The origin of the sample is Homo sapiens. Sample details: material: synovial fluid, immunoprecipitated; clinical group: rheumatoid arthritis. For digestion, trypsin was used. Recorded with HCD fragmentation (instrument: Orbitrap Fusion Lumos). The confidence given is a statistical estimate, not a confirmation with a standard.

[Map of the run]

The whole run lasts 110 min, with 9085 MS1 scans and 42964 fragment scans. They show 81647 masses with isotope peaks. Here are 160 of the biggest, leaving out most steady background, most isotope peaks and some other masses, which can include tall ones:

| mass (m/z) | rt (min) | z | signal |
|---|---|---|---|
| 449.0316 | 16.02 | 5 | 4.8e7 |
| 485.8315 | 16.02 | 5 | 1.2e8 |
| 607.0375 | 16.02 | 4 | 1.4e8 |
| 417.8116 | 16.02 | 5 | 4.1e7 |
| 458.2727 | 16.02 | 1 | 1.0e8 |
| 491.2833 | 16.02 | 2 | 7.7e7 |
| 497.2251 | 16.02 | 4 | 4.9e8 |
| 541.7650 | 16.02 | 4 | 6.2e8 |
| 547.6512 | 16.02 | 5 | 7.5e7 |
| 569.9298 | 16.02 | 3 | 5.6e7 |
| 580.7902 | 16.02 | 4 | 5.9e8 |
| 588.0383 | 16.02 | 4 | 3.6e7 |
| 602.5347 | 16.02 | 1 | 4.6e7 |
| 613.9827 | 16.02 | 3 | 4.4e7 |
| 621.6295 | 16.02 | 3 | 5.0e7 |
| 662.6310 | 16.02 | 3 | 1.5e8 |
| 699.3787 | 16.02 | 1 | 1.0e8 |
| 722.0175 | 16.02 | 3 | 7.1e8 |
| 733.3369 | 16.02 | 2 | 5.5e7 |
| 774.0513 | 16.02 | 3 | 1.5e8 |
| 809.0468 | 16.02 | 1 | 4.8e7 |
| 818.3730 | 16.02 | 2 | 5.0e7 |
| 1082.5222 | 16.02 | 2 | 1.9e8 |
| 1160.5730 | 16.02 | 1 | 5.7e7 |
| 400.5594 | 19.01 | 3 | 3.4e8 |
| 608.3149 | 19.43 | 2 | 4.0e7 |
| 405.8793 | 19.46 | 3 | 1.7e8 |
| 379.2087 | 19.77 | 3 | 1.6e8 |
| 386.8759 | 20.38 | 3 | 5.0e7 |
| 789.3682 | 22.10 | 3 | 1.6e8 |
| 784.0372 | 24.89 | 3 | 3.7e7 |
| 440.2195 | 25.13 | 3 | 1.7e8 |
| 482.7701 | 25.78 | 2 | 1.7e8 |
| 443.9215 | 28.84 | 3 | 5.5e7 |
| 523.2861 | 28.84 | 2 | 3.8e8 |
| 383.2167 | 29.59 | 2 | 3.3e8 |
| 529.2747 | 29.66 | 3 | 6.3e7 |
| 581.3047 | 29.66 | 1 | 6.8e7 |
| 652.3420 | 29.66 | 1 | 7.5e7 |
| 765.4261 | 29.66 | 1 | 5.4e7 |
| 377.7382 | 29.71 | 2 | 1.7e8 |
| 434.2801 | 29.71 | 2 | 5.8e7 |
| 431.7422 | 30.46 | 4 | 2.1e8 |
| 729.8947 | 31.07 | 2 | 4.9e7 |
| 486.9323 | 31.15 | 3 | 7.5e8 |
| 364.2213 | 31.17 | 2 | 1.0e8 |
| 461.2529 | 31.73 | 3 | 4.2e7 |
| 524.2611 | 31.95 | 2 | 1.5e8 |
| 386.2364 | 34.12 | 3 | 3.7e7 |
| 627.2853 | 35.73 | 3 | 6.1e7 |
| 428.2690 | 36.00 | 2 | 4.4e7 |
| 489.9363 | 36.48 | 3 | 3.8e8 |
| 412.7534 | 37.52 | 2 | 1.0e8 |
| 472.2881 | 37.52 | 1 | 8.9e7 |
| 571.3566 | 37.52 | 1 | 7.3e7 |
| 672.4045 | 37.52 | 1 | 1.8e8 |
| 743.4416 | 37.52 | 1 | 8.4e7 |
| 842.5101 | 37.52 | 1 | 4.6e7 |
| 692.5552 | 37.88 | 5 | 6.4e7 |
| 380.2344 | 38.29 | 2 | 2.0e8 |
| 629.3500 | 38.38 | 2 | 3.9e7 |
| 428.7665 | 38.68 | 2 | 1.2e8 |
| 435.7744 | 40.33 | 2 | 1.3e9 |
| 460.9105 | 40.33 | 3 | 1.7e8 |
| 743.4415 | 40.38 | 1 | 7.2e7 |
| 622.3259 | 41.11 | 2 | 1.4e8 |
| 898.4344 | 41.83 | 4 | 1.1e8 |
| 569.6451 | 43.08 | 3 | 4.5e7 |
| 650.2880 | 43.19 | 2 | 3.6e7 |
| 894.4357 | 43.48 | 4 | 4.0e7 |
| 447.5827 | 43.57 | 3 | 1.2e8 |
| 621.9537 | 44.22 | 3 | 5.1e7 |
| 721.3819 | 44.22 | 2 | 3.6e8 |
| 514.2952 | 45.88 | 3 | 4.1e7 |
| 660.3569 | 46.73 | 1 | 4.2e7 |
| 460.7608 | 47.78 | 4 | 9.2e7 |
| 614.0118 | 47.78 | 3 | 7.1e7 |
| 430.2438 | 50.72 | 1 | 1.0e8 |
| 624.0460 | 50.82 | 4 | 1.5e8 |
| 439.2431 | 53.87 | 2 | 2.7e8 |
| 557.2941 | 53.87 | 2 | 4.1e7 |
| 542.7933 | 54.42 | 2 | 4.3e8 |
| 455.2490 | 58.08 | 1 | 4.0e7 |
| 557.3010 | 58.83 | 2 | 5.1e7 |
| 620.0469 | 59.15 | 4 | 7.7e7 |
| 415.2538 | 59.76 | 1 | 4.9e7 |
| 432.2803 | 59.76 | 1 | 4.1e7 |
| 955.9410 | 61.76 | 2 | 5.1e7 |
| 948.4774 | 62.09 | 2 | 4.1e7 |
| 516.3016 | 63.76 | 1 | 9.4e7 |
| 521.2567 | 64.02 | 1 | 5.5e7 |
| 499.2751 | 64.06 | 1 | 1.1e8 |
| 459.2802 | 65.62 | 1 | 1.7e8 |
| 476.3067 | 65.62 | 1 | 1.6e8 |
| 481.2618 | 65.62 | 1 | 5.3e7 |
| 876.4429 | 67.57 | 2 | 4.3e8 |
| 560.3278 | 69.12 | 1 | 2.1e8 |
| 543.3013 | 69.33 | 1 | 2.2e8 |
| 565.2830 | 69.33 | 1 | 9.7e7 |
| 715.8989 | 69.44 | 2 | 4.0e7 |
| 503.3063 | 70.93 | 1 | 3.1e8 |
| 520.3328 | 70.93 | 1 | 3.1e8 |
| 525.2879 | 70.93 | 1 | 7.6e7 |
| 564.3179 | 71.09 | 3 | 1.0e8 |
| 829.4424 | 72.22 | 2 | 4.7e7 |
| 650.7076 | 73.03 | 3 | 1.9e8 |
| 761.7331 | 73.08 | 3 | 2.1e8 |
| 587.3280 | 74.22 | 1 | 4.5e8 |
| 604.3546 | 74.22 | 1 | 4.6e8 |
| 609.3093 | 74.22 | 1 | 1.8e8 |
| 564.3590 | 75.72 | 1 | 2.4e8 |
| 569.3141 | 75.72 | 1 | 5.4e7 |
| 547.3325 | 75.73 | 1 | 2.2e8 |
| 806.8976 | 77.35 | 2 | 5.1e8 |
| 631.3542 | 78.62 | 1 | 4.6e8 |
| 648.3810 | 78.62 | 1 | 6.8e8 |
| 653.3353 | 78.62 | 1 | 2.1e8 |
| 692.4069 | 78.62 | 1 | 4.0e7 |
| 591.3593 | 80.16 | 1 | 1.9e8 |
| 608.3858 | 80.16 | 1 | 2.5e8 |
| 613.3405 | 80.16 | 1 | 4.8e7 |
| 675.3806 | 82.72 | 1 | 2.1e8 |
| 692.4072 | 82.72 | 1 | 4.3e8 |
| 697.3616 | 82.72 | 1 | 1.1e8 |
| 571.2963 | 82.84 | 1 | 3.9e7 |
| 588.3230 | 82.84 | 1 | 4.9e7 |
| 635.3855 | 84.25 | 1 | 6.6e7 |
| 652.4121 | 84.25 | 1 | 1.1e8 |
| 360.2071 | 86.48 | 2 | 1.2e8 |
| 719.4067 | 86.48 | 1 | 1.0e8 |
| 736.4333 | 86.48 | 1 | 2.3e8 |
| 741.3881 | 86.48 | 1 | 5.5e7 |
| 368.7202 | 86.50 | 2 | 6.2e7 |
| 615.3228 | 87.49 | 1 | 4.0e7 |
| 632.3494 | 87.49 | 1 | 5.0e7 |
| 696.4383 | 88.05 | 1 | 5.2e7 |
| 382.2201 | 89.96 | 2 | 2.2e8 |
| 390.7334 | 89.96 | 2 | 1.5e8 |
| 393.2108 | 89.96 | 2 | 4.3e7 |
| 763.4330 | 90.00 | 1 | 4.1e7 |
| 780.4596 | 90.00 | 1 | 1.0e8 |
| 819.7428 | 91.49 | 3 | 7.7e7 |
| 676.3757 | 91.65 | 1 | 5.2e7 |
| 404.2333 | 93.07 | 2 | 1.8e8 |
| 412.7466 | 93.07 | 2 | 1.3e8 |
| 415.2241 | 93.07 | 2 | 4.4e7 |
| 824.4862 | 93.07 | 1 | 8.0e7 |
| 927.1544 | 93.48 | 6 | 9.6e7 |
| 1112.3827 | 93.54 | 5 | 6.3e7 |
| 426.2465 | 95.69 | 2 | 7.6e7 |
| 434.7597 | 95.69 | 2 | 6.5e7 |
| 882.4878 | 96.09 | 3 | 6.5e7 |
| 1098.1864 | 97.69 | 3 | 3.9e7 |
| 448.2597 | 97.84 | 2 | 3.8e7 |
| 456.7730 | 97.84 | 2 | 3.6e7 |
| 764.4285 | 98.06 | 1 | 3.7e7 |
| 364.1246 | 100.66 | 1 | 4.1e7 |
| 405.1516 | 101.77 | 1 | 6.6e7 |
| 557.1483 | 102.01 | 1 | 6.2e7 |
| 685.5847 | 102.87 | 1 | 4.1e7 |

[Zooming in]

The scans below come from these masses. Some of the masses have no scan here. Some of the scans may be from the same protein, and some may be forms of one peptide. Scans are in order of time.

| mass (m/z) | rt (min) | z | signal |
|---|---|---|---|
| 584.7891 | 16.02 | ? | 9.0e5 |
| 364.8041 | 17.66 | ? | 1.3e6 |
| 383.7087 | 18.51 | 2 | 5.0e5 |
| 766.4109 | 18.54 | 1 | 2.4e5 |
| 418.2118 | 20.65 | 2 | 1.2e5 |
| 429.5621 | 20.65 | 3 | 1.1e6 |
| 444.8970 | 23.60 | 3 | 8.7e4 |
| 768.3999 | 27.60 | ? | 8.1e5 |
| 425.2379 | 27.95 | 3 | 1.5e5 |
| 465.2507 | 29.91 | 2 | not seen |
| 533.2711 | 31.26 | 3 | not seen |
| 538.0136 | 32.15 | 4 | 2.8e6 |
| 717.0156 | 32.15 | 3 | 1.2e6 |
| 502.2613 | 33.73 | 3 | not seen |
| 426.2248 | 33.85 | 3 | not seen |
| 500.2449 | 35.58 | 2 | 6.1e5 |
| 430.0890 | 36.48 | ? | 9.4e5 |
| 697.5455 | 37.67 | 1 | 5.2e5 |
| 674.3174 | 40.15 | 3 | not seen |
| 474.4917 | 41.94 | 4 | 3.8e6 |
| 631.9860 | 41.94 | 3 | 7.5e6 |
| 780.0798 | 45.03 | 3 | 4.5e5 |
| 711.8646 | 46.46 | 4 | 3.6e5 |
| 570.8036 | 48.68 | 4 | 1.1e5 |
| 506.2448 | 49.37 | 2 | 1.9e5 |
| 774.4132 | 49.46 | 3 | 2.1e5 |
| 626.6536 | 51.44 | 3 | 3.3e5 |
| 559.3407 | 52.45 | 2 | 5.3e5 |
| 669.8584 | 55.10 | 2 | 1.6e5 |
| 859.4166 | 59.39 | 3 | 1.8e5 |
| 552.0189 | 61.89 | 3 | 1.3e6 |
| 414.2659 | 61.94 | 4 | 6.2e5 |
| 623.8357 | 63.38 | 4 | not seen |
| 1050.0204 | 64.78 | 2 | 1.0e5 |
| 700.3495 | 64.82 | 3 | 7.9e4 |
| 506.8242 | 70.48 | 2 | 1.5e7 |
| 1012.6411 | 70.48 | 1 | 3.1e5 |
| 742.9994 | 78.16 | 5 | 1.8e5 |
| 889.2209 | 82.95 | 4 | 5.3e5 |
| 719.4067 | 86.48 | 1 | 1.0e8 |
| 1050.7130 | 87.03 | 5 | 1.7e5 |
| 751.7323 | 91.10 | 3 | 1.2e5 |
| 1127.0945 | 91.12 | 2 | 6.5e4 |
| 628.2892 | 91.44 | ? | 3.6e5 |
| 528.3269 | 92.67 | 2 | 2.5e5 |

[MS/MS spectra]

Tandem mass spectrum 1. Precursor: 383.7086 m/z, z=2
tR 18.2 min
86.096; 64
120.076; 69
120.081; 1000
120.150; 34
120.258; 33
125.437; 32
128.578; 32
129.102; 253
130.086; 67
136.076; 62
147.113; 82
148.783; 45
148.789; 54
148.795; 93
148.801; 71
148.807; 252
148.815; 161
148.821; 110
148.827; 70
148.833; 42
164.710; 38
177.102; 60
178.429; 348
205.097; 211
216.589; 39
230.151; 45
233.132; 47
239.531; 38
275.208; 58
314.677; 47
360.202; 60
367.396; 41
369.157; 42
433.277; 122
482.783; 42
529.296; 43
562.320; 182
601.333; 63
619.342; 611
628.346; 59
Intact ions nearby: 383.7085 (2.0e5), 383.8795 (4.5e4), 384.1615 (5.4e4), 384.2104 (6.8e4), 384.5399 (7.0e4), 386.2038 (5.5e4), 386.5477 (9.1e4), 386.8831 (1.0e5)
Matched peaks:
m/z 120.081: immonium F
m/z 129.102: y1-H2O
m/z 130.086: y1-NH3
m/z 147.113: y1
m/z 177.102: a2
m/z 205.097: b2
m/z 230.151: int. TK
m/z 275.208: y2
m/z 433.277: y4
m/z 562.320: y5
m/z 601.333: y6-H2O
m/z 619.342: y6
What it could be:
#1 FGEGTKK (confidence 99%)
From: Apolipoprotein B-100 (APOB, P04114)

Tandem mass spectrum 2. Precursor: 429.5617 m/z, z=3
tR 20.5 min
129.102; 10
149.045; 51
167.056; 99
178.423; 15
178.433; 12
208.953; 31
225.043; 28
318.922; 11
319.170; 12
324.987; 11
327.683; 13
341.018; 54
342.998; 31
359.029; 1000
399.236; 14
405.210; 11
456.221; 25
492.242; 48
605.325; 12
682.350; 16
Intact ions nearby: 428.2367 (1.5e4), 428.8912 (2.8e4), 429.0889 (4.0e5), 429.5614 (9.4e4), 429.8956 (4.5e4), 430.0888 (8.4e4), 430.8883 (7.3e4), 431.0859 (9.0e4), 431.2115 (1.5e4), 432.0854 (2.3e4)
Matched peaks:
m/z 399.236: b4
m/z 405.210: y3
m/z 492.242: y4
m/z 605.325: y5
m/z 682.350: b7
What it could be:
#1 KGNVAT(-18.01)EISTER (confidence 25%)
#2 KGNVATE(-18.01)ISTER (confidence 15%)
The doubt is over which residue is modified.
From: Apolipoprotein B-100 (APOB, P04114), if the peptide is right

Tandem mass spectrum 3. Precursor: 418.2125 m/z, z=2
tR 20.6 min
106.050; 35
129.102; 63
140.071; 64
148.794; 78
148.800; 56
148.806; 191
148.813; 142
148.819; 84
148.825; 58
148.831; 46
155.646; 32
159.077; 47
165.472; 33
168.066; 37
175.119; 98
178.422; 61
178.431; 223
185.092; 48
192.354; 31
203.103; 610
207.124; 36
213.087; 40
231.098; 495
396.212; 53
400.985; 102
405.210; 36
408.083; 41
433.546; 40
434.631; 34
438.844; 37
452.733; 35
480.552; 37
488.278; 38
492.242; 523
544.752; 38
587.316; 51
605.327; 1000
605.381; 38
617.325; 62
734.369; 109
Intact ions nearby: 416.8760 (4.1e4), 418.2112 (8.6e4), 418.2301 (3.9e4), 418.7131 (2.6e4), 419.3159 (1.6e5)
Matched peaks:
m/z 175.119: y1
m/z 203.103: a2
m/z 213.087: b2-H2O
m/z 231.098: b2
m/z 405.210: y3
m/z 492.242: y4
m/z 587.316: y5-H2O
m/z 605.327: y5
m/z 734.369: y6
What it could be:
#1 TEISTER (confidence 99%)
From: Apolipoprotein B-100 (APOB, P04114)

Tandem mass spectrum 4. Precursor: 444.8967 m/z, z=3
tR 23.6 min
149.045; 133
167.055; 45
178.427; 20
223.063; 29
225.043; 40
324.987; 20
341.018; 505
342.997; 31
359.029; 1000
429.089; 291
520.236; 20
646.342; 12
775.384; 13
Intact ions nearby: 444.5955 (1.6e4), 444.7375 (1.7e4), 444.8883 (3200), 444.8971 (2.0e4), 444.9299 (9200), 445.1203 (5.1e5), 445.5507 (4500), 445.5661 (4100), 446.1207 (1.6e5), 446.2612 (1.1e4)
Matched peaks:
m/z 520.236: y4
What it could be:
#1 KGNVATEIS(+27.99)TER (confidence 20%)
#2 KGNVATEIST(+27.99)ER (confidence 10%)
The doubt is over which residue is modified.
From: Apolipoprotein B-100 (APOB, P04114), if the peptide is right

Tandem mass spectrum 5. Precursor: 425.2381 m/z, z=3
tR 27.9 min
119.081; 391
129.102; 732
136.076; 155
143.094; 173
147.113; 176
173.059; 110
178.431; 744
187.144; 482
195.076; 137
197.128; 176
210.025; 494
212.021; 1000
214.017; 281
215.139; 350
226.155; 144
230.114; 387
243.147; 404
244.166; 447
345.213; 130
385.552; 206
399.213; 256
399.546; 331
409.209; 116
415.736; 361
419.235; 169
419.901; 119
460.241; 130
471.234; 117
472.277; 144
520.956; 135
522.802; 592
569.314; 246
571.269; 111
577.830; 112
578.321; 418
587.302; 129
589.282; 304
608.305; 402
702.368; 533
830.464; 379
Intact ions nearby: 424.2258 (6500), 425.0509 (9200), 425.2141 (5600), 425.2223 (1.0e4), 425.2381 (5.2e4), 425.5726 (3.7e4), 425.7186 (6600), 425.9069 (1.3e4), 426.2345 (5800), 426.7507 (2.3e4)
Matched peaks:
m/z 129.102: y1-H2O
m/z 147.113: y1
m/z 226.155: y2-H2O
m/z 230.114: b2
m/z 244.166: y2
m/z 345.213: y3
m/z 415.736: y7++
m/z 419.235: parent-H2O+++
m/z 460.241: y4
m/z 472.277: y8++
m/z 522.802: y9++
m/z 571.269: y5-H2O
m/z 577.830: y10-H2O++
m/z 578.321: y10-NH3++
m/z 589.282: y5
m/z 702.368: y6
m/z 830.464: y7
What it could be:
#1 TQTLKLEDTPK (confidence 99%)
From: Apolipoprotein B-100 (APOB, P04114)

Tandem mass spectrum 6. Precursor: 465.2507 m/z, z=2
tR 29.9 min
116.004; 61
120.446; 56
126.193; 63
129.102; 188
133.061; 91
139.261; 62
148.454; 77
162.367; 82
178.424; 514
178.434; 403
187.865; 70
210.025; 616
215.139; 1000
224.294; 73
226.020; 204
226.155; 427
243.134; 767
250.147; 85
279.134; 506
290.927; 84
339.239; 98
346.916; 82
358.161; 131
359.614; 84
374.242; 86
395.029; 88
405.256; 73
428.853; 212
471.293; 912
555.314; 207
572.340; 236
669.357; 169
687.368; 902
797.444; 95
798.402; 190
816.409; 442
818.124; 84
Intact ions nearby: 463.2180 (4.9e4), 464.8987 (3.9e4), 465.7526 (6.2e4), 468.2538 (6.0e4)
Matched peaks:
m/z 133.061: y1
m/z 215.139: a2
m/z 226.155: int. PK
m/z 243.134: b2
m/z 339.239: int. PKI
m/z 358.161: b3
m/z 374.242: y3
m/z 471.293: y4
m/z 555.314: y5-NH3
m/z 572.340: y5
m/z 669.357: y6-H2O
m/z 687.368: y6
m/z 797.444: b7
m/z 798.402: y7-H2O
m/z 816.409: y7
What it could be:
#1 LEDTPKIN (confidence 99%)
From: Apolipoprotein B-100 (APOB, P04114)

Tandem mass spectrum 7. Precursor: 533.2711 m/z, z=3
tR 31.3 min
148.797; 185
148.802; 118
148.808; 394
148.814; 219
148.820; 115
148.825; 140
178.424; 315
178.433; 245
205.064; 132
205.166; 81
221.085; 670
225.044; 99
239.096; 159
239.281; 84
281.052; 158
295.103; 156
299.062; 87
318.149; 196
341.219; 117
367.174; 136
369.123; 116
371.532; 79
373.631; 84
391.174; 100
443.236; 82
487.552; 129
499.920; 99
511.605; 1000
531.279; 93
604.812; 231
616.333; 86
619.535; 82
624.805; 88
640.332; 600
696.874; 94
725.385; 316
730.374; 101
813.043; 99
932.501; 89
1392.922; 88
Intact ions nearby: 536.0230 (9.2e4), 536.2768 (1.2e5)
Matched peaks:
m/z 205.064: b2
m/z 318.149: b3
m/z 341.219: y3
m/z 511.605: parent-CH4SO+++
m/z 531.279: y10++
m/z 604.812: y11++
m/z 616.333: y6
m/z 640.332: y12++
m/z 696.874: y13++
m/z 725.385: y14++
m/z 932.501: y9
What it could be:
#1 M(+15.99)GLAFESTKSTSPPK isolated at M+1 (confidence 99%)
From: Apolipoprotein B-100 (APOB, P04114)

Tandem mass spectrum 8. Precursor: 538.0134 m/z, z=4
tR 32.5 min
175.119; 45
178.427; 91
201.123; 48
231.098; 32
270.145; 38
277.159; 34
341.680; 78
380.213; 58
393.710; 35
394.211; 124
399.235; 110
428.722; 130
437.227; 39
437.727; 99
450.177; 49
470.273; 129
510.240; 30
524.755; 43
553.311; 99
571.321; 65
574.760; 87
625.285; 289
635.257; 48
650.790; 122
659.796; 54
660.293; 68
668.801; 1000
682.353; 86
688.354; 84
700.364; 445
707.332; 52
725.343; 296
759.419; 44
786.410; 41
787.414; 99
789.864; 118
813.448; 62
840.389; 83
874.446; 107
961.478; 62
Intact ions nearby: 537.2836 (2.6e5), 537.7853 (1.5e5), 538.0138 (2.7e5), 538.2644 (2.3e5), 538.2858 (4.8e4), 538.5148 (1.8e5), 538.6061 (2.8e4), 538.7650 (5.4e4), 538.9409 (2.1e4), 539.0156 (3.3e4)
Matched peaks:
m/z 175.119: y1
m/z 201.123: int. IS
m/z 231.098: int. TE
m/z 277.159: b6-H2O++
m/z 341.680: b7-H2O++
m/z 399.235: b4
m/z 450.177: y3
m/z 470.273: b5
m/z 510.240: y8++
m/z 553.311: b6-H2O
m/z 571.321: b6
m/z 574.760: y9++
m/z 625.285: y10++
m/z 635.257: y5
m/z 659.796: y11-H2O++
m/z 660.293: y11-NH3++
m/z 668.801: y11++
m/z 682.353: b7-H2O
m/z 700.364: b7
m/z 725.343: y12++
m/z 786.410: b15++
m/z 789.864: y13++
m/z 813.448: b8
m/z 840.389: y14++
What it could be:
#1 KGNVATEISTERDLGQC(+57.02)DR (confidence 99%)
From: Apolipoprotein B-100 (APOB, P04114)

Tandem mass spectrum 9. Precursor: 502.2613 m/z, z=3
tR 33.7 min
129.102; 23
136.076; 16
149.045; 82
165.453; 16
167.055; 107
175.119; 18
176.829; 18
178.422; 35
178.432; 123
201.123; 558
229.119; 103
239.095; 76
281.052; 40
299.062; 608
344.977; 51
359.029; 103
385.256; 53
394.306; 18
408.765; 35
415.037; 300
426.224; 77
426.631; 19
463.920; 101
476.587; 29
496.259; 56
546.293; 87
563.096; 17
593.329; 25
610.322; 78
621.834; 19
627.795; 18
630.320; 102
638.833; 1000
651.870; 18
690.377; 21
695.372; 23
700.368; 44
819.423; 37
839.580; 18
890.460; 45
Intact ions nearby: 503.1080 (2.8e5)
Matched peaks:
m/z 175.119: y1
m/z 201.123: a2
m/z 229.119: b2
m/z 385.256: y3
m/z 408.765: y6++
m/z 426.224: y10+++
m/z 463.920: y11+++
m/z 496.259: parent-H2O+++
m/z 546.293: y8++
m/z 610.322: y9++
m/z 630.320: y10-NH3++
m/z 638.833: y10++
m/z 695.372: y11++
What it could be:
#1 DLGQC(+57.02)DRFKPIR (confidence 99%)
From: Apolipoprotein B-100 (APOB, P04114)

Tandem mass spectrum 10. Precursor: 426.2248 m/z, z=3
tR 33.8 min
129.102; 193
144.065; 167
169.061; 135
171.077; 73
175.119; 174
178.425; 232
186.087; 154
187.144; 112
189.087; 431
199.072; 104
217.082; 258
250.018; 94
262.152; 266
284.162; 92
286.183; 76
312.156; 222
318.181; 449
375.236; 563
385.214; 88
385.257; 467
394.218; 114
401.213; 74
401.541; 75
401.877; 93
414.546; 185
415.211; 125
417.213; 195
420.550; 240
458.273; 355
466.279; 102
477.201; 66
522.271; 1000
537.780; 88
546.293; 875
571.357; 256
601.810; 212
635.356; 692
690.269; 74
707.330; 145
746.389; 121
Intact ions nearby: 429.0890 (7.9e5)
Against scan 9, this peptide measures about 228.11 Da lighter. Shared peaks include scan 9's y1, y3 and y8++.
Matched peaks:
m/z 169.061: b2-NH3
m/z 175.119: y1
m/z 186.087: b2
m/z 385.257: y3
m/z 420.550: parent-NH3+++
m/z 466.279: y7++
m/z 537.780: y8-NH3++
m/z 546.293: y8++
m/z 601.810: y9-NH3++
What it could be:
#1 GQC(+57.02)DRFKPIR (confidence 75%)
From: Apolipoprotein B-100 (APOB, P04114), if the peptide is right

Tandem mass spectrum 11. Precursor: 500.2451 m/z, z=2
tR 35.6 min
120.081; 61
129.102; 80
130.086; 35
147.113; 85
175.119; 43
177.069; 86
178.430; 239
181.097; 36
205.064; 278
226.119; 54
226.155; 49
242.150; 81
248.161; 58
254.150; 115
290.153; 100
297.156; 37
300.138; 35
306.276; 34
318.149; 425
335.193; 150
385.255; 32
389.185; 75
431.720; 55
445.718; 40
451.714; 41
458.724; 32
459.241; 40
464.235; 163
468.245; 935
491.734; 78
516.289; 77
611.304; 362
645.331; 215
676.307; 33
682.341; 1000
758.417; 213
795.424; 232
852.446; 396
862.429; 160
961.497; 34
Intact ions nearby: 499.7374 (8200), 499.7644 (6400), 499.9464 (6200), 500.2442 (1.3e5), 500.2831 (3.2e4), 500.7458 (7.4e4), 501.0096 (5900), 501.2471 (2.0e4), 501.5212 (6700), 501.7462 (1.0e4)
Matched peaks:
m/z 120.081: immonium F
m/z 129.102: y1-H2O
m/z 130.086: y1-NH3
m/z 147.113: y1
m/z 177.069: a2
m/z 205.064: b2
m/z 242.150: int. GLA
m/z 248.161: y2
m/z 254.150: b3-CH4SO
m/z 290.153: a3
m/z 300.138: b3-H2O
m/z 318.149: b3
m/z 335.193: y3
m/z 389.185: b4
m/z 464.235: y4
m/z 468.245: parent-CH4SO++
m/z 491.734: parent-NH3++
m/z 611.304: y5
m/z 682.341: y6
m/z 795.424: y7
m/z 852.446: y8
What it could be:
#1 M(+15.99)GLAFESTK (confidence 99%)
From: Apolipoprotein B-100 (APOB, P04114)

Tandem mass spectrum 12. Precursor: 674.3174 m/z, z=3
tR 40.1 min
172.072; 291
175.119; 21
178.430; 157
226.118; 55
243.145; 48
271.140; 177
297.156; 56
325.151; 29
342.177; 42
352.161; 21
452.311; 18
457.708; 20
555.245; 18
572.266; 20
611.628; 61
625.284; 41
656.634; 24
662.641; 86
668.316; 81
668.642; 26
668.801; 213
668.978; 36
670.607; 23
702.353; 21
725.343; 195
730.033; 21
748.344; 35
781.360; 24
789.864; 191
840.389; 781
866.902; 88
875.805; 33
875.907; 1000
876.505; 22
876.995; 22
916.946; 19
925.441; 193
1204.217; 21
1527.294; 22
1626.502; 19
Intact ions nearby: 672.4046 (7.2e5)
Against scan 8, the neutral mass is about 128.09 Da lighter. Shared peaks include that scan's y1, y10++, y11++, y12++, y13++ and y14++. Shifted by that mass: scan 8's b4 to 271.140 (b3 here), b5 to 342.177 (b4 here), b7 to 572.266 (b6 here).
Matched peaks:
m/z 172.072: b2
m/z 175.119: y1
m/z 243.145: a3
m/z 271.140: b3
m/z 325.151: b4-NH3
m/z 342.177: b4
m/z 555.245: b6-NH3
m/z 572.266: b6
m/z 625.284: y10++
m/z 668.316: parent-H2O+++
m/z 668.642: parent-NH3+++
m/z 668.801: y11++
m/z 668.978: parent-NH3+++ isotope
m/z 725.343: y12++
m/z 748.344: y6
m/z 789.864: y13++
m/z 840.389: y14++
m/z 866.902: y15-H2O++
m/z 875.907: y15++
m/z 925.441: y16++
What it could be:
#1 GNVATEISTERDLGQC(+57.02)DR (confidence 99%)
From: Apolipoprotein B-100 (APOB, P04114)

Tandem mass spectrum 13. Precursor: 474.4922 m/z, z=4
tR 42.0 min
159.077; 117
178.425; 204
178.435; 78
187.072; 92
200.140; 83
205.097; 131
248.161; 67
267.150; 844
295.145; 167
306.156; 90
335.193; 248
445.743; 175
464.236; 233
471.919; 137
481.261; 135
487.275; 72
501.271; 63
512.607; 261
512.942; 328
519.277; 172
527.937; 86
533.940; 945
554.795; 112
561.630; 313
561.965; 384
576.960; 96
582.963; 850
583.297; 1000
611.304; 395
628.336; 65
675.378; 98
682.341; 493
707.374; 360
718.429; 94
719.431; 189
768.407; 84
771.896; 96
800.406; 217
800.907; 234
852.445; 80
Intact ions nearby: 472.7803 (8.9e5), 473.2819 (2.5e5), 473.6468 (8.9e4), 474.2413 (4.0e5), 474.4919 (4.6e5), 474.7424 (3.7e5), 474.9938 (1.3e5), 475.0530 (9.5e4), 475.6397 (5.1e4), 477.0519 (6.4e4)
Matched peaks:
m/z 159.077: int. GT
m/z 187.072: int. GE
m/z 205.097: int. FG
m/z 248.161: y2
m/z 267.150: a2
m/z 295.145: b2
m/z 306.156: y5++
m/z 335.193: y3
m/z 464.236: y4
m/z 471.919: y13+++
m/z 533.940: y15+++
m/z 582.963: y16+++
m/z 583.297: y16+++ isotope
m/z 611.304: y5
m/z 628.336: y11++
m/z 675.378: y13-CH4SO++
m/z 682.341: y6
m/z 707.374: y13++
m/z 768.407: y15-CH4SO++
m/z 771.896: y14++
m/z 800.406: y15++
m/z 800.907: y15++ isotope
m/z 852.445: y8
What it could be:
#1 FFGEGTKKM(+15.99)GLAFESTK isolated at M+1 (confidence 99%)
From: Apolipoprotein B-100 (APOB, P04114)

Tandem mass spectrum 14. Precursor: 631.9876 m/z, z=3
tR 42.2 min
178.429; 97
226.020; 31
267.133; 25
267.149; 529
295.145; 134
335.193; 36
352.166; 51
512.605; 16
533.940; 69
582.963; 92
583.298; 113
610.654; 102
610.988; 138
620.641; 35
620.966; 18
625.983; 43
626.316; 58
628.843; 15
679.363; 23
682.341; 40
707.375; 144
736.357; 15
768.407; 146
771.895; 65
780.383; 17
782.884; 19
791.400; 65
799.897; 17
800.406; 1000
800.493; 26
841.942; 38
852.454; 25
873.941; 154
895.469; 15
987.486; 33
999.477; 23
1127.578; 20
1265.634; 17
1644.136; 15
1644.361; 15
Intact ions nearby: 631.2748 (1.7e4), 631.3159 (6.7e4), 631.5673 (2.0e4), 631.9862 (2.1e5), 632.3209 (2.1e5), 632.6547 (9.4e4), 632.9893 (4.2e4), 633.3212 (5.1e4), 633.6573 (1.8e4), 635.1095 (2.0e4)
Against scan 11, this peptide measures about 894.47 Da heavier. Recurring here: scan 11's y3, y6 and y8.
Matched peaks:
m/z 267.149: a2
m/z 295.145: b2
m/z 335.193: y3
m/z 352.166: b3
m/z 533.940: y15+++
m/z 582.963: y16+++
m/z 583.298: y16+++ isotope
m/z 610.654: parent-CH4SO+++
m/z 610.988: parent-CH4SO+++ isotope
m/z 625.983: parent-H2O+++
m/z 626.316: parent-NH3+++
m/z 682.341: y6
m/z 707.375: y13++
m/z 768.407: y15-CH4SO++
m/z 771.895: y14++
m/z 780.383: b14++
m/z 791.400: y15-H2O++
m/z 800.406: y15++
m/z 841.942: y16-CH4SO++
m/z 852.454: y8
m/z 873.941: y16++
m/z 895.469: b8
m/z 999.477: y9
m/z 1127.578: y10
m/z 1265.634: b12-H2O
What it could be:
#1 FFGEGTKKM(+15.99)GLAFESTK (confidence 99%)
From: Apolipoprotein B-100 (APOB, P04114)

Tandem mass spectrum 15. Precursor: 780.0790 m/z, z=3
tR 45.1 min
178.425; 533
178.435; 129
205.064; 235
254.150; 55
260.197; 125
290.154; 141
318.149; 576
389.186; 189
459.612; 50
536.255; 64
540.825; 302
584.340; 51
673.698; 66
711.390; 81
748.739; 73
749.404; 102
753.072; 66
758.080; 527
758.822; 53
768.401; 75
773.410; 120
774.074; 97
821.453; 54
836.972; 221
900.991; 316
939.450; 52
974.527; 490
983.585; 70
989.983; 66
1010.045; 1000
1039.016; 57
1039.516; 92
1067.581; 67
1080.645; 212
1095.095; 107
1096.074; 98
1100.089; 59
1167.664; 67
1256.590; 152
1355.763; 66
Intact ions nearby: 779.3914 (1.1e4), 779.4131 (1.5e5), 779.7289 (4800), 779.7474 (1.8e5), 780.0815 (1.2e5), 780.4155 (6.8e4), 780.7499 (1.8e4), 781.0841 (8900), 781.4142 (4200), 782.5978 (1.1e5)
Matched peaks:
m/z 205.064: b2
m/z 254.150: b3-CH4SO
m/z 260.197: y2
m/z 290.154: a3
m/z 318.149: b3
m/z 389.186: b4
m/z 536.255: b5
m/z 540.825: y10++
m/z 584.340: y11++
m/z 673.698: y19+++
m/z 711.390: y20+++
m/z 758.080: parent-CH4SO+++
m/z 773.410: parent-H2O+++
m/z 900.991: y17++
m/z 974.527: y18++
m/z 983.585: y9
m/z 1010.045: y19++
m/z 1039.016: b20++
m/z 1039.516: b20++ isotope
m/z 1080.645: y10
m/z 1095.095: y21++
m/z 1167.664: y11
m/z 1256.590: b12
m/z 1355.763: y13
What it could be:
#1 M(+15.99)GLAFESTKSTSPPKQAEAVLK isolated at M+2 (confidence 90%)
From: Apolipoprotein B-100 (APOB, P04114)

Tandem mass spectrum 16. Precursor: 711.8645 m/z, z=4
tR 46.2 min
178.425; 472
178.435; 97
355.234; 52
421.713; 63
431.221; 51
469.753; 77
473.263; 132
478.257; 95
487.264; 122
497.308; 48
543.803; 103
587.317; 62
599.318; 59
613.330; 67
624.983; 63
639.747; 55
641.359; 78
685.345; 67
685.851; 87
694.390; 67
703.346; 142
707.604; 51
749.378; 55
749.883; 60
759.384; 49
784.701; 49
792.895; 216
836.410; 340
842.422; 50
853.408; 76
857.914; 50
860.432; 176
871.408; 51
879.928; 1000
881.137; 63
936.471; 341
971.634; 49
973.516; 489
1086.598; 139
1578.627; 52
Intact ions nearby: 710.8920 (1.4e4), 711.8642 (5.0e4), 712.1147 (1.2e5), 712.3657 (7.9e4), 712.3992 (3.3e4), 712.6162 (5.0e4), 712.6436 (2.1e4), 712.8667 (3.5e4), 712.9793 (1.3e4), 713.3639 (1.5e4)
Matched peaks:
m/z 421.713: b8-H2O++
m/z 478.257: b9-H2O++
m/z 487.264: b9++
m/z 543.803: b10++
m/z 587.317: b11++
m/z 685.345: y11++
m/z 685.851: y11++ isotope
m/z 707.604: parent-NH3++++
m/z 749.378: y12++
m/z 749.883: y12++ isotope
m/z 759.384: b7
m/z 792.895: y13++
m/z 836.410: y14++
m/z 842.422: b8-H2O
m/z 853.408: b16-NH3++
m/z 860.432: b8
m/z 871.408: y15-NH3++
m/z 879.928: y15++
m/z 936.471: y16++
m/z 973.516: b9
m/z 1086.598: b10
What it could be:
#1 GM(+15.99)TRPLSTLISSSQSC(+57.02)QYTLDAKRK (confidence 90%)
From: Apolipoprotein B-100 (APOB, P04114)

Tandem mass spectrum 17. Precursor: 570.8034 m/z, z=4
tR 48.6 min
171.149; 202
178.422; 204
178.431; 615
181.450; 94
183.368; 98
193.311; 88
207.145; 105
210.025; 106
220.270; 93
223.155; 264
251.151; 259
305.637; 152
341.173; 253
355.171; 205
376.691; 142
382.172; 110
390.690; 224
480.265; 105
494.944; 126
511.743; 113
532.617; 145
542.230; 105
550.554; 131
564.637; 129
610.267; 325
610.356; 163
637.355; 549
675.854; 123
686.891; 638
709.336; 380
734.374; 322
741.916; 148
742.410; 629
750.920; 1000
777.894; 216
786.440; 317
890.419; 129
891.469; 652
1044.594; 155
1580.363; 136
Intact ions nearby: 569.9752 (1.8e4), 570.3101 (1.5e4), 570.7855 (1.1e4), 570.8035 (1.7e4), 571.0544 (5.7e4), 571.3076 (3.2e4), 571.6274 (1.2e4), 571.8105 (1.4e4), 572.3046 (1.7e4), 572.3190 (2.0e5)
Matched peaks:
m/z 305.637: b5++
m/z 355.171: b6++
m/z 382.172: b7-NH3++
m/z 390.690: b7++
m/z 610.267: b5
m/z 637.355: y11++
m/z 686.891: y12++
m/z 709.336: b6
m/z 741.916: y13-H2O++
m/z 742.410: y13-NH3++
m/z 750.920: y13++
m/z 786.440: y14++
m/z 890.419: b8-H2O
m/z 1044.594: y9
What it could be:
#1 NKYGM(+15.99)VAQVTQTLKLEDTPK (confidence 90%)
From: Apolipoprotein B-100 (APOB, P04114)

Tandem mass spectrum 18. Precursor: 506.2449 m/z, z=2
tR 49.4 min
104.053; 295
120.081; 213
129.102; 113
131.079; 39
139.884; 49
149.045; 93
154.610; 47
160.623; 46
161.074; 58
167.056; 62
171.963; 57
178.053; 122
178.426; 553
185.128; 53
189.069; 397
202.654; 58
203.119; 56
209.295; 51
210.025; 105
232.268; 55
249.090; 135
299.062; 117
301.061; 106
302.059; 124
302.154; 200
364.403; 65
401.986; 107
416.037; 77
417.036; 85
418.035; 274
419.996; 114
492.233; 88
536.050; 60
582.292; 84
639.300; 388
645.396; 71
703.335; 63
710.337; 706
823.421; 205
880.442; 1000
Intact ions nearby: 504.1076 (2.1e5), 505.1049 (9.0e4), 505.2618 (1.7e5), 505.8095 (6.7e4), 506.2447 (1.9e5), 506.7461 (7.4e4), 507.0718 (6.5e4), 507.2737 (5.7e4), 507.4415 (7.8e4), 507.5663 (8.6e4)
Matched peaks:
m/z 104.053: immonium M
m/z 120.081: immonium F
m/z 129.102: y1-H2O
m/z 161.074: a2
m/z 185.128: int. LA
m/z 189.069: b2
m/z 302.154: b3
m/z 492.233: y4
m/z 639.300: y5
m/z 710.337: y6
m/z 823.421: y7
m/z 880.442: y8
What it could be:
#1 MGLAFES(+27.99)TK (confidence 55%)
#2 MGLAFEST(+27.99)K (confidence 30%)
The doubt is over which residue is modified.
From: Apolipoprotein B-100 (APOB, P04114)

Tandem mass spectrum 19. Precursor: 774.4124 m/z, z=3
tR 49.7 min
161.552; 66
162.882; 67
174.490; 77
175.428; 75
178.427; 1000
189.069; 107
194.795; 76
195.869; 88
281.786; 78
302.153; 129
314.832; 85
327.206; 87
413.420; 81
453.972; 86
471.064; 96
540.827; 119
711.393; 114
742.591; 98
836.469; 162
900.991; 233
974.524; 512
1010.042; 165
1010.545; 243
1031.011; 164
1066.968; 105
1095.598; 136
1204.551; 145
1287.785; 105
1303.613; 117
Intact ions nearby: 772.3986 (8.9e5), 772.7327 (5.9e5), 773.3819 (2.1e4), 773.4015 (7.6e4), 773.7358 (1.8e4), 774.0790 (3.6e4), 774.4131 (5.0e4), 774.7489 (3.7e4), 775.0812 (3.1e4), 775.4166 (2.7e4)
Matched peaks:
m/z 189.069: b2
m/z 302.153: b3
m/z 540.827: y10++
m/z 711.393: y20+++
m/z 836.469: y16++
m/z 900.991: y17++
m/z 974.524: y18++
m/z 1010.042: y19++
m/z 1010.545: y19++ isotope
m/z 1031.011: b20++
What it could be:
#1 MGLAFESTKSTSPPKQAEAVLK isolated at M+1 (confidence 90%)
From: Apolipoprotein B-100 (APOB, P04114)

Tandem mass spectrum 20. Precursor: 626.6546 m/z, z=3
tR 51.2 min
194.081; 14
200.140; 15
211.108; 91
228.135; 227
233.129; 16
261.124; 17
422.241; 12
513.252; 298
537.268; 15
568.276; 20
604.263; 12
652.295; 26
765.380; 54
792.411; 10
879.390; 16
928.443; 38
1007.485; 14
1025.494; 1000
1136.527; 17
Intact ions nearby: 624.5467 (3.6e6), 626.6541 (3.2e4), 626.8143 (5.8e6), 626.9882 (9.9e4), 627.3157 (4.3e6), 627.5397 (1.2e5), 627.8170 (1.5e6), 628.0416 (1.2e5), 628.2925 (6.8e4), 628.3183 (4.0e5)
Matched peaks:
m/z 792.411: y15++
What it could be:
#1 FFGEGTKKMGLAFESTK (confidence 60%)
From: Apolipoprotein B-100 (APOB, P04114), if the peptide is right
Probable second peptide in the scan: VQPYLDDFQK (2+), giving b2 228.135, y3 422.241, y4 537.268, y5 652.295, y6 765.380, y7 928.443, y8 1025.494

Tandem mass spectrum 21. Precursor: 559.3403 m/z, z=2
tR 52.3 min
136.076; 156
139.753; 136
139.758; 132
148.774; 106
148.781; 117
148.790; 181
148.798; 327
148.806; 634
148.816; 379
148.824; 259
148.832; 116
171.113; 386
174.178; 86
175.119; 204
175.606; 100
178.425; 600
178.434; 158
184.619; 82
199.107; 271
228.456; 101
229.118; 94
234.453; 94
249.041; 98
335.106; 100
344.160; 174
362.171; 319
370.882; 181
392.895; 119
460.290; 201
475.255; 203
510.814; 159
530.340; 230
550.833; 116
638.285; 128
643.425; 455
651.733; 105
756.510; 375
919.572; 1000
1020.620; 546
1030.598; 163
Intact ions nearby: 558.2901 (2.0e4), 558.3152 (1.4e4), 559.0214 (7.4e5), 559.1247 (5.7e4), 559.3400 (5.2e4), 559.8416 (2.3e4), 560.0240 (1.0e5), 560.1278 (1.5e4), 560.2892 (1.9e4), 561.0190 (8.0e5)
Matched peaks:
m/z 136.076: immonium Y
m/z 171.113: a2
m/z 175.119: y1
m/z 199.107: b2
m/z 344.160: b3-H2O
m/z 362.171: b3
m/z 460.290: y7++
m/z 475.255: b4
m/z 510.814: y8++
m/z 530.340: y4
m/z 643.425: y5
m/z 756.510: y6
m/z 919.572: y7
m/z 1020.620: y8
What it could be:
#1 PTYILNIKR (confidence 99%)
From: Apolipoprotein B-100 (APOB, P04114)

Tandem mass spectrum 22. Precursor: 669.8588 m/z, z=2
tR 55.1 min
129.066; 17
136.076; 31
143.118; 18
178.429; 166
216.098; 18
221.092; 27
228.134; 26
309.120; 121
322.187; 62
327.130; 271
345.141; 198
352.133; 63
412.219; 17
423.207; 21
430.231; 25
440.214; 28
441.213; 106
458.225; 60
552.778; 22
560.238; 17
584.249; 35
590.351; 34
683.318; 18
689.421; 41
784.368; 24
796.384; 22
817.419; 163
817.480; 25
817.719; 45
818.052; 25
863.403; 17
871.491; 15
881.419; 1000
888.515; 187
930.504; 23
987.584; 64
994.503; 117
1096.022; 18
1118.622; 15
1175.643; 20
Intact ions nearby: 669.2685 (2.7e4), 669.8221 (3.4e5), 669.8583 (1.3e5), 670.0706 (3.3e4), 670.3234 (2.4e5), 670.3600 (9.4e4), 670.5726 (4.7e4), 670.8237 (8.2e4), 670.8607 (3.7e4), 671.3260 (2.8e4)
Matched peaks:
m/z 136.076: immonium Y
m/z 221.092: b2
m/z 352.133: b3
m/z 590.351: y5
m/z 689.421: y6
m/z 817.480: y7
m/z 871.491: y8-NH3
m/z 888.515: y8
m/z 987.584: y9
m/z 1118.622: y10
m/z 1175.643: y11
What it could be:
#1 YGMVAQVTQTLK (confidence 99%)
From: Apolipoprotein B-100 (APOB, P04114)
Probable second peptide in the scan: ESQLPTVM(+15.99)DFR (2+), giving y2 322.187, b3 345.141, b4 458.225, y4 584.249, y5 683.318, y6 784.368, y7 881.419, y8 994.503

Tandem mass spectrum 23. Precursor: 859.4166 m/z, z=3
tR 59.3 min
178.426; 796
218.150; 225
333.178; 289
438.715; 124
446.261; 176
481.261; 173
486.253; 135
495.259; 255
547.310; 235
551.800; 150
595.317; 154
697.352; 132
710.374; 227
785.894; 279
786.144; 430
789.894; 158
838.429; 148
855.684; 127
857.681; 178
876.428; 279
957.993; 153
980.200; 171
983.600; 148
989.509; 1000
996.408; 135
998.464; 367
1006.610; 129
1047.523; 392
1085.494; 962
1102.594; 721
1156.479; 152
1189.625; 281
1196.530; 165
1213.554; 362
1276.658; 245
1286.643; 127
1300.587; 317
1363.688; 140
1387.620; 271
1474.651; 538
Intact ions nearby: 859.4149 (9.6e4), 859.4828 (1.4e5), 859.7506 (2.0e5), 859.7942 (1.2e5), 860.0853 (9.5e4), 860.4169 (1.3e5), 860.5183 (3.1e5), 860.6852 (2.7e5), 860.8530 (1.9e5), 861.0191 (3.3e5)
Matched peaks:
m/z 218.150: y2
m/z 333.178: y3
m/z 438.715: b8++
m/z 446.261: y4
m/z 486.253: b9-H2O++
m/z 495.259: b9++
m/z 547.310: y5
m/z 551.800: b10++
m/z 595.317: b11++
m/z 710.374: y6
m/z 789.894: b15++
m/z 838.429: y7
m/z 876.428: b8
m/z 989.509: b9
m/z 998.464: y8
m/z 1085.494: y9
m/z 1102.594: b10
m/z 1189.625: b11
m/z 1196.530: y10-NH3
m/z 1213.554: y10
m/z 1276.658: b12
m/z 1300.587: y11
m/z 1363.688: b13
m/z 1387.620: y12
m/z 1474.651: y13
What it could be:
#1 GM(+31.99)TRPLSTLISSSQSC(+57.02)QYTLDAK (confidence 75%)
From: Apolipoprotein B-100 (APOB, P04114), if the peptide is right

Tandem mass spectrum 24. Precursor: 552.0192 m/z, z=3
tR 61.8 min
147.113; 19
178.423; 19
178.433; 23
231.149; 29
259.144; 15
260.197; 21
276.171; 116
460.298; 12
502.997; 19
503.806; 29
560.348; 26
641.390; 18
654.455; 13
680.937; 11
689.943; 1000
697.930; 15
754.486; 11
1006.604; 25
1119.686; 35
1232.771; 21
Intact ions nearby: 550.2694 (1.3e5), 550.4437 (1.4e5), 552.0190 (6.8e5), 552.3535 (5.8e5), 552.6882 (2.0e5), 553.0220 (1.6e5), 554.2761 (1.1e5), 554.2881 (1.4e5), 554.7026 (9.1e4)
Matched peaks:
m/z 147.113: y1
m/z 259.144: b2-NH3
m/z 260.197: y2
m/z 276.171: b2
m/z 460.298: y13+++
m/z 502.997: y14+++
m/z 641.390: b12++
m/z 654.455: y6
m/z 680.937: y13-H2O++
m/z 689.943: y13++
m/z 697.930: b13++
What it could be:
#1 FKPIRTGISPLALIK (confidence 90%)
From: Apolipoprotein B-100 (APOB, P04114)

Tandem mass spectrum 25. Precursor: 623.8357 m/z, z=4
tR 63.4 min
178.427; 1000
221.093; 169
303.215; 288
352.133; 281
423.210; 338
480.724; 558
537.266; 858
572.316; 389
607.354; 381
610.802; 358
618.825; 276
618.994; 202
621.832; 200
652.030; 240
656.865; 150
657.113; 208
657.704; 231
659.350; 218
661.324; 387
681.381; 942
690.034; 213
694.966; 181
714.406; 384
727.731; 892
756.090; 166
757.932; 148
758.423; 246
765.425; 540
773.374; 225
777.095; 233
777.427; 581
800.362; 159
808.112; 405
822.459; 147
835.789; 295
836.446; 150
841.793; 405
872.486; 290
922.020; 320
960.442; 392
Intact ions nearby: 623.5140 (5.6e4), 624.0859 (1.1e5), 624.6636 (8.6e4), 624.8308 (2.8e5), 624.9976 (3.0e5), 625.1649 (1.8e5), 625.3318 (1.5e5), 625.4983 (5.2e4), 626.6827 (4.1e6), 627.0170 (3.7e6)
Matched peaks:
m/z 221.093: b2
m/z 352.133: b3
m/z 657.704: y17+++
m/z 681.381: y18+++
m/z 714.406: y19+++
m/z 757.932: y13++
m/z 777.095: y21+++
m/z 777.427: y21+++ isotope
m/z 872.486: y15++
m/z 922.020: y16++
What it could be:
#1 YGMVAQVTQTLKLEDTPKINSR (confidence 90%)
From: Apolipoprotein B-100 (APOB, P04114)

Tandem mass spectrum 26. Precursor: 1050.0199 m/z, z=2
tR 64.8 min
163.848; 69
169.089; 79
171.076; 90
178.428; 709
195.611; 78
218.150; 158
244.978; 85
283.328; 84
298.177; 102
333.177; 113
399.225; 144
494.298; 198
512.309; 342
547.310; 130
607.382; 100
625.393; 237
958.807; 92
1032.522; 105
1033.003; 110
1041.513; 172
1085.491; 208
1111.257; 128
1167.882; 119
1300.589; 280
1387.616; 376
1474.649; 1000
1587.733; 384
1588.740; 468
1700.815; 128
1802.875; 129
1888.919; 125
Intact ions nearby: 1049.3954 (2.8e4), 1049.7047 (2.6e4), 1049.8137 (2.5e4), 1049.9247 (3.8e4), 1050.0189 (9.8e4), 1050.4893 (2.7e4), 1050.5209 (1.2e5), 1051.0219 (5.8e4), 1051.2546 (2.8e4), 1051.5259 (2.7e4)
Matched peaks:
m/z 218.150: y2
m/z 298.177: b3
m/z 333.177: y3
m/z 399.225: b4
m/z 494.298: b5-H2O
m/z 512.309: b5
m/z 547.310: y5
m/z 607.382: b6-H2O
m/z 625.393: b6
m/z 1041.513: parent-NH3++
m/z 1085.491: y9
m/z 1300.589: y11
m/z 1387.616: y12
m/z 1474.649: y13
m/z 1587.733: y14
m/z 1588.740: y14 isotope
m/z 1700.815: y15
What it could be:
#1 PLSTLISSSQSC(+57.02)QYTLDAK (confidence 99%)
From: Apolipoprotein B-100 (APOB, P04114)

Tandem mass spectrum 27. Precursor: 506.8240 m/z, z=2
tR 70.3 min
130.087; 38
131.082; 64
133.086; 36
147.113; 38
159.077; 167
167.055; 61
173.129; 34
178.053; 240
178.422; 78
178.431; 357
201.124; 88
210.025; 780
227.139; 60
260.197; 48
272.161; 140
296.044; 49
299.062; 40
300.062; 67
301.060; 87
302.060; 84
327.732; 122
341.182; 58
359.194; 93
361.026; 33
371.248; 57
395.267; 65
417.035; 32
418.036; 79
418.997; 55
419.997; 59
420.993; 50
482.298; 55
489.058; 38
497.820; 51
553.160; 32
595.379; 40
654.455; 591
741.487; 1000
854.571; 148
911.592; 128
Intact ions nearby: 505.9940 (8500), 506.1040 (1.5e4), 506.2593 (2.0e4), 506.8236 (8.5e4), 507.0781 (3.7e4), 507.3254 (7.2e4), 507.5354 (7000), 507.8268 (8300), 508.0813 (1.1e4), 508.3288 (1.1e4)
Against scan 24, this peptide measures about 641.40 Da lighter. The peaks in common include scan 24's y1, y2 and y6.
Matched peaks:
m/z 130.087: y1-NH3
m/z 131.082: a2
m/z 147.113: y1
m/z 159.077: b2
m/z 173.129: int. IS-CO
m/z 201.124: int. IS
m/z 260.197: y2
m/z 272.161: b3
m/z 327.732: y6++
m/z 341.182: b4-H2O
m/z 359.194: b4
m/z 371.248: y7++
m/z 395.267: int. PLAL
m/z 497.820: parent-H2O++
m/z 654.455: y6
m/z 741.487: y7
m/z 854.571: y8
m/z 911.592: y9
What it could be:
#1 TGISPLALIK (confidence 99%)
From: Apolipoprotein B-100 (APOB, P04114)

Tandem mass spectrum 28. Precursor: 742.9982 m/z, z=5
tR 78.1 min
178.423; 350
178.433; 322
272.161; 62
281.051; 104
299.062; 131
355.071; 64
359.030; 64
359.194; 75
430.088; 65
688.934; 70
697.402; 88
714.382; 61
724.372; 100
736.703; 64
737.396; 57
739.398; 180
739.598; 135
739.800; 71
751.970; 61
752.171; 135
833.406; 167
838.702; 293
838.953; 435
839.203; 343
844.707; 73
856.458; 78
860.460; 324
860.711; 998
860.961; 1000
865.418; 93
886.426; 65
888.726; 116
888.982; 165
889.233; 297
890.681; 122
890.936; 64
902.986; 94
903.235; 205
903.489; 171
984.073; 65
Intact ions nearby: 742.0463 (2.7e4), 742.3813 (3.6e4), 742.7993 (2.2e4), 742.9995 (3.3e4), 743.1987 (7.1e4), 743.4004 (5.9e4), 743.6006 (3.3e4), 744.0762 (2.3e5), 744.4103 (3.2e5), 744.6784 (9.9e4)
Matched peaks:
m/z 272.161: b3
m/z 359.194: b4
m/z 739.398: parent-NH3^5
m/z 739.598: parent-NH3^5 isotope
m/z 739.800: parent-NH3^5 2nd isotope
m/z 984.073: b19++
What it could be:
#1 TGISPLALIKGM(+15.99)TRPLSTLISSSQSC(+57.02)QYTLDAKR isolated at M+1 (confidence 25%)
From: Apolipoprotein B-100 (APOB, P04114), if the peptide is right

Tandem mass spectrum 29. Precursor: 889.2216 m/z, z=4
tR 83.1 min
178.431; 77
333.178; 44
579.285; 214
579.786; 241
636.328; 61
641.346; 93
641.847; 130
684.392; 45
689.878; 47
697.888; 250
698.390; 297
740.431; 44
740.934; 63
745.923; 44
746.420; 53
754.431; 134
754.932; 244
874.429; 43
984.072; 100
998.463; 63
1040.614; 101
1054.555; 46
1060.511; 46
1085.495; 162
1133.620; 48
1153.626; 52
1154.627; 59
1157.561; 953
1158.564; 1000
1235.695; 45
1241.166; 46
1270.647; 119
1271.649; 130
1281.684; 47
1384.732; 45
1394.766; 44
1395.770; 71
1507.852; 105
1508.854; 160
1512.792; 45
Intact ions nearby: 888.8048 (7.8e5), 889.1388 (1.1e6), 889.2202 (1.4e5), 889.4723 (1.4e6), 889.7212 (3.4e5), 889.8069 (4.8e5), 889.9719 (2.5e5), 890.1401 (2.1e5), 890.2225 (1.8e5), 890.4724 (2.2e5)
Matched peaks:
m/z 333.178: y3
m/z 984.072: b19++
m/z 998.463: y8
m/z 1040.614: b20++
m/z 1085.495: y9
What it could be:
#1 TGISPLALIKGM(+15.99)TRPLSTLISSSQSC(+57.02)QYTLDAK (confidence 60%)
From: Apolipoprotein B-100 (APOB, P04114), if the peptide is right
Probable second peptide in the scan: SPSQADINKIVQILPWEQNEQVK (3+), giving y7 874.429, b10 1054.555, y8 1060.511, b11 1153.626, y9 1157.561, y10 1270.647, b12 1281.684, b13 1394.766, b14 1507.852

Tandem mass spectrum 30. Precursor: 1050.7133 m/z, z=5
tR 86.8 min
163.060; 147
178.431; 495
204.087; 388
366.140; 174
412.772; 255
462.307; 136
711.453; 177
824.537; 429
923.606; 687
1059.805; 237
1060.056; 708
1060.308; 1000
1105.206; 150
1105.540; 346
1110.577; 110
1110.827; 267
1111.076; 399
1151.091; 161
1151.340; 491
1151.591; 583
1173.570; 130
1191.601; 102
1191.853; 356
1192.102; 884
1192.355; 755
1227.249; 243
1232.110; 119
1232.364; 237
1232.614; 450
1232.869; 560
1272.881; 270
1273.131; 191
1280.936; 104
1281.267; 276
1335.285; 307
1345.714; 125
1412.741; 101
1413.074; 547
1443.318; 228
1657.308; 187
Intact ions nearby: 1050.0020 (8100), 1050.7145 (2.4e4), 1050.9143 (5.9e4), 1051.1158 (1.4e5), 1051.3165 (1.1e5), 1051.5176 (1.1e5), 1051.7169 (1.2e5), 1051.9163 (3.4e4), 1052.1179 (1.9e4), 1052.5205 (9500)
Matched peaks: none made
What it could be: no confident match

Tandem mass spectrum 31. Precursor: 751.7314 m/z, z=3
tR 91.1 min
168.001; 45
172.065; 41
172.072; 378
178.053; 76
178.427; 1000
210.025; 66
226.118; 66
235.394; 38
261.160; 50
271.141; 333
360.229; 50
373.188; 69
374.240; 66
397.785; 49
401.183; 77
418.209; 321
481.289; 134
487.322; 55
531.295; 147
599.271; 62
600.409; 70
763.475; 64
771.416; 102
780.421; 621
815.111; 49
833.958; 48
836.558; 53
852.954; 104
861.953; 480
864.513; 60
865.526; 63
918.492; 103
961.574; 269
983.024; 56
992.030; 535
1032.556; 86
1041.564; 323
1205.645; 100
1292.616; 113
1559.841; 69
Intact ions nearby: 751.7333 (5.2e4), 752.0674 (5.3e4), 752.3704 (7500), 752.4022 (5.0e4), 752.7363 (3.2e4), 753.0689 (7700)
Matched peaks:
m/z 172.072: b1
m/z 261.160: int. FL
m/z 271.141: b2
m/z 360.229: int. VFL
m/z 374.240: y3
m/z 401.183: b3-NH3
m/z 418.209: b3
m/z 481.289: y8++
m/z 487.322: y4
m/z 531.295: b4
m/z 599.271: int. PEKDE
m/z 600.409: y5
m/z 763.475: y6
m/z 771.416: y13-H2O++
m/z 780.421: y13++
m/z 852.954: y14-H2O++
m/z 861.953: y14++
m/z 864.513: y7
m/z 918.492: y15++
m/z 961.574: y8
m/z 983.024: y16-H2O++
m/z 992.030: y16++
m/z 1032.556: y17-H2O++
m/z 1041.564: y17++
m/z 1205.645: y10
m/z 1292.616: b10
m/z 1559.841: y13
What it could be:
#1 (+43.01)-QVFLYPEKDEPTYILNIK (confidence 90%)
From: Apolipoprotein B-100 (APOB, P04114)

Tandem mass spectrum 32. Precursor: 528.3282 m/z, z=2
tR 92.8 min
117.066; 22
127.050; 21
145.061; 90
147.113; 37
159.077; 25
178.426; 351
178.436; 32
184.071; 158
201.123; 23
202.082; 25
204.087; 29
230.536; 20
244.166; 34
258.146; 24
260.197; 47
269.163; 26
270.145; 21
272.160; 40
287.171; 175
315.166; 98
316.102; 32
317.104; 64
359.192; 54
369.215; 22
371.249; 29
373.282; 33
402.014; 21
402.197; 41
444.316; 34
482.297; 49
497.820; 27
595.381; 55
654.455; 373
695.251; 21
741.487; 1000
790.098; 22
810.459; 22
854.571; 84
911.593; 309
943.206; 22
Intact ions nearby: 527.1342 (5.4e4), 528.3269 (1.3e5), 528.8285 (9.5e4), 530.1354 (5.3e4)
Against scan 27, the neutral mass is about 43.01 Da heavier. Recurring here: that scan's y1, y2, y6, y7, y7++, y8 and y9. Shifted by that mass: scan 27's b2 to 202.082, b3 to 315.166, b4 to 402.197.
Matched peaks:
m/z 117.066: a1
m/z 145.061: b1
m/z 147.113: y1
m/z 184.071: b2-H2O
m/z 201.123: int. IS
m/z 202.082: b2
m/z 258.146: int. GIS
m/z 260.197: y2
m/z 287.171: a3
m/z 315.166: b3
m/z 369.215: int. SPLA
m/z 371.249: y7++
m/z 373.282: y3
m/z 402.197: b4
m/z 444.316: y4
m/z 654.455: y6
m/z 741.487: y7
m/z 854.571: y8
m/z 911.593: y9
What it could be:
#1 (+43.01)-TGISPLALIK (confidence 90%)
From: Apolipoprotein B-100 (APOB, P04114)

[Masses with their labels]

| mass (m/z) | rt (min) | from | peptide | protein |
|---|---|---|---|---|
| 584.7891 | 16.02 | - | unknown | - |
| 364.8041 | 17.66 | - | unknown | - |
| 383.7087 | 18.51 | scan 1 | FGEGTKK | APOB |
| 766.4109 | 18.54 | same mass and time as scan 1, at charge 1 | FGEGTKK | APOB |
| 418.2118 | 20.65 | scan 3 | TEISTER | APOB |
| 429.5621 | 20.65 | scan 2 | KGNVAT(-18.01)EISTER (only a guess) | APOB, if the peptide is right |
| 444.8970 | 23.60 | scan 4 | KGNVATEIS(+27.99)TER (only a guess) | APOB, if the peptide is right |
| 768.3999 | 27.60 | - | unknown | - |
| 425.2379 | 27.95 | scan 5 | TQTLKLEDTPK | APOB |
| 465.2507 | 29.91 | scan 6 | LEDTPKIN | APOB |
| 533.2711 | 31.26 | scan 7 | M(+15.99)GLAFESTKSTSPPK isolated at M+1 | APOB |
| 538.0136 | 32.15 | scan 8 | KGNVATEISTERDLGQC(+57.02)DR | APOB |
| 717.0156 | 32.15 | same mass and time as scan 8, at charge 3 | KGNVATEISTERDLGQC(+57.02)DR | APOB |
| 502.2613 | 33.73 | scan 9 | DLGQC(+57.02)DRFKPIR | APOB |
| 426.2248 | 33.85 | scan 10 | GQC(+57.02)DRFKPIR (uncertain) | APOB, if the peptide is right |
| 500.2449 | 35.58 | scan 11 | M(+15.99)GLAFESTK | APOB |
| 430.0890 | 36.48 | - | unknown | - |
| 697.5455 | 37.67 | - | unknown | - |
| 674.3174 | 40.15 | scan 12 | GNVATEISTERDLGQC(+57.02)DR | APOB |
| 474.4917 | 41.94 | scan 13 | FFGEGTKKM(+15.99)GLAFESTK isolated at M+1 | APOB |
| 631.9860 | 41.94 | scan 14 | FFGEGTKKM(+15.99)GLAFESTK | APOB |
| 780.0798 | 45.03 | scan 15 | M(+15.99)GLAFESTKSTSPPKQAEAVLK isolated at M+2 | APOB |
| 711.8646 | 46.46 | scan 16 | GM(+15.99)TRPLSTLISSSQSC(+57.02)QYTLDAKRK | APOB |
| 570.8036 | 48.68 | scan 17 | NKYGM(+15.99)VAQVTQTLKLEDTPK | APOB |
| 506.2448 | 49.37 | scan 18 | MGLAFES(+27.99)TK (site uncertain) | APOB |
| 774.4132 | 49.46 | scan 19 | MGLAFESTKSTSPPKQAEAVLK isolated at M+1 | APOB |
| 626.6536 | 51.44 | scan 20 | FFGEGTKKMGLAFESTK (uncertain) | APOB, if the peptide is right |
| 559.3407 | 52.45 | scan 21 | PTYILNIKR | APOB |
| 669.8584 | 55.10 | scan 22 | YGMVAQVTQTLK | APOB |
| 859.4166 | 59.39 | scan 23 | GM(+31.99)TRPLSTLISSSQSC(+57.02)QYTLDAK (uncertain) | APOB, if the peptide is right |
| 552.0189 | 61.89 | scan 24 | FKPIRTGISPLALIK | APOB |
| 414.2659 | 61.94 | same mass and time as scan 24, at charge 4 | FKPIRTGISPLALIK | APOB |
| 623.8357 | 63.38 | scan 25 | YGMVAQVTQTLKLEDTPKINSR | APOB |
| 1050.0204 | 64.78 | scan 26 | PLSTLISSSQSC(+57.02)QYTLDAK | APOB |
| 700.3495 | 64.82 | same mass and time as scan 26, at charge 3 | PLSTLISSSQSC(+57.02)QYTLDAK | APOB |
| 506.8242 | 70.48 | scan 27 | TGISPLALIK | APOB |
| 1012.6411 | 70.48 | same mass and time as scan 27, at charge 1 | TGISPLALIK | APOB |
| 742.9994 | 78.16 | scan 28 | TGISPLALIKGM(+15.99)TRPLSTLISSSQSC(+57.02)QYTLDAKR isolated at M+1 (only a guess) | APOB, if the peptide is right |
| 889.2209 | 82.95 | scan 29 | TGISPLALIKGM(+15.99)TRPLSTLISSSQSC(+57.02)QYTLDAK (uncertain) | APOB, if the peptide is right |
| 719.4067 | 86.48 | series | probably an ethoxylated polymer, one of a series with steps of C2H4O | - |
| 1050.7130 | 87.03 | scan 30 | unknown | - |
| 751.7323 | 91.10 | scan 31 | (+43.01)-QVFLYPEKDEPTYILNIK | APOB |
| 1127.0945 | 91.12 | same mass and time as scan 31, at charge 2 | (+43.01)-QVFLYPEKDEPTYILNIK | APOB |
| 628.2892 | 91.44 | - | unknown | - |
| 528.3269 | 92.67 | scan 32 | (+43.01)-TGISPLALIK | APOB |

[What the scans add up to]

- Scans 1, 3, 5, 6, 7, 8, 9, 11, 12, 13, 14, 15, 16, 17, 18, 19, 21, 22, 24, 25, 26, 27, 31 and 32: 20 peptides of Apolipoprotein B-100 (APOB, P04114). These scans cover residues 140-158, 196-254 and 274-327 of its 4563 residues. Scans 2, 4, 10, 20, 23, 28 and 29 may belong here too.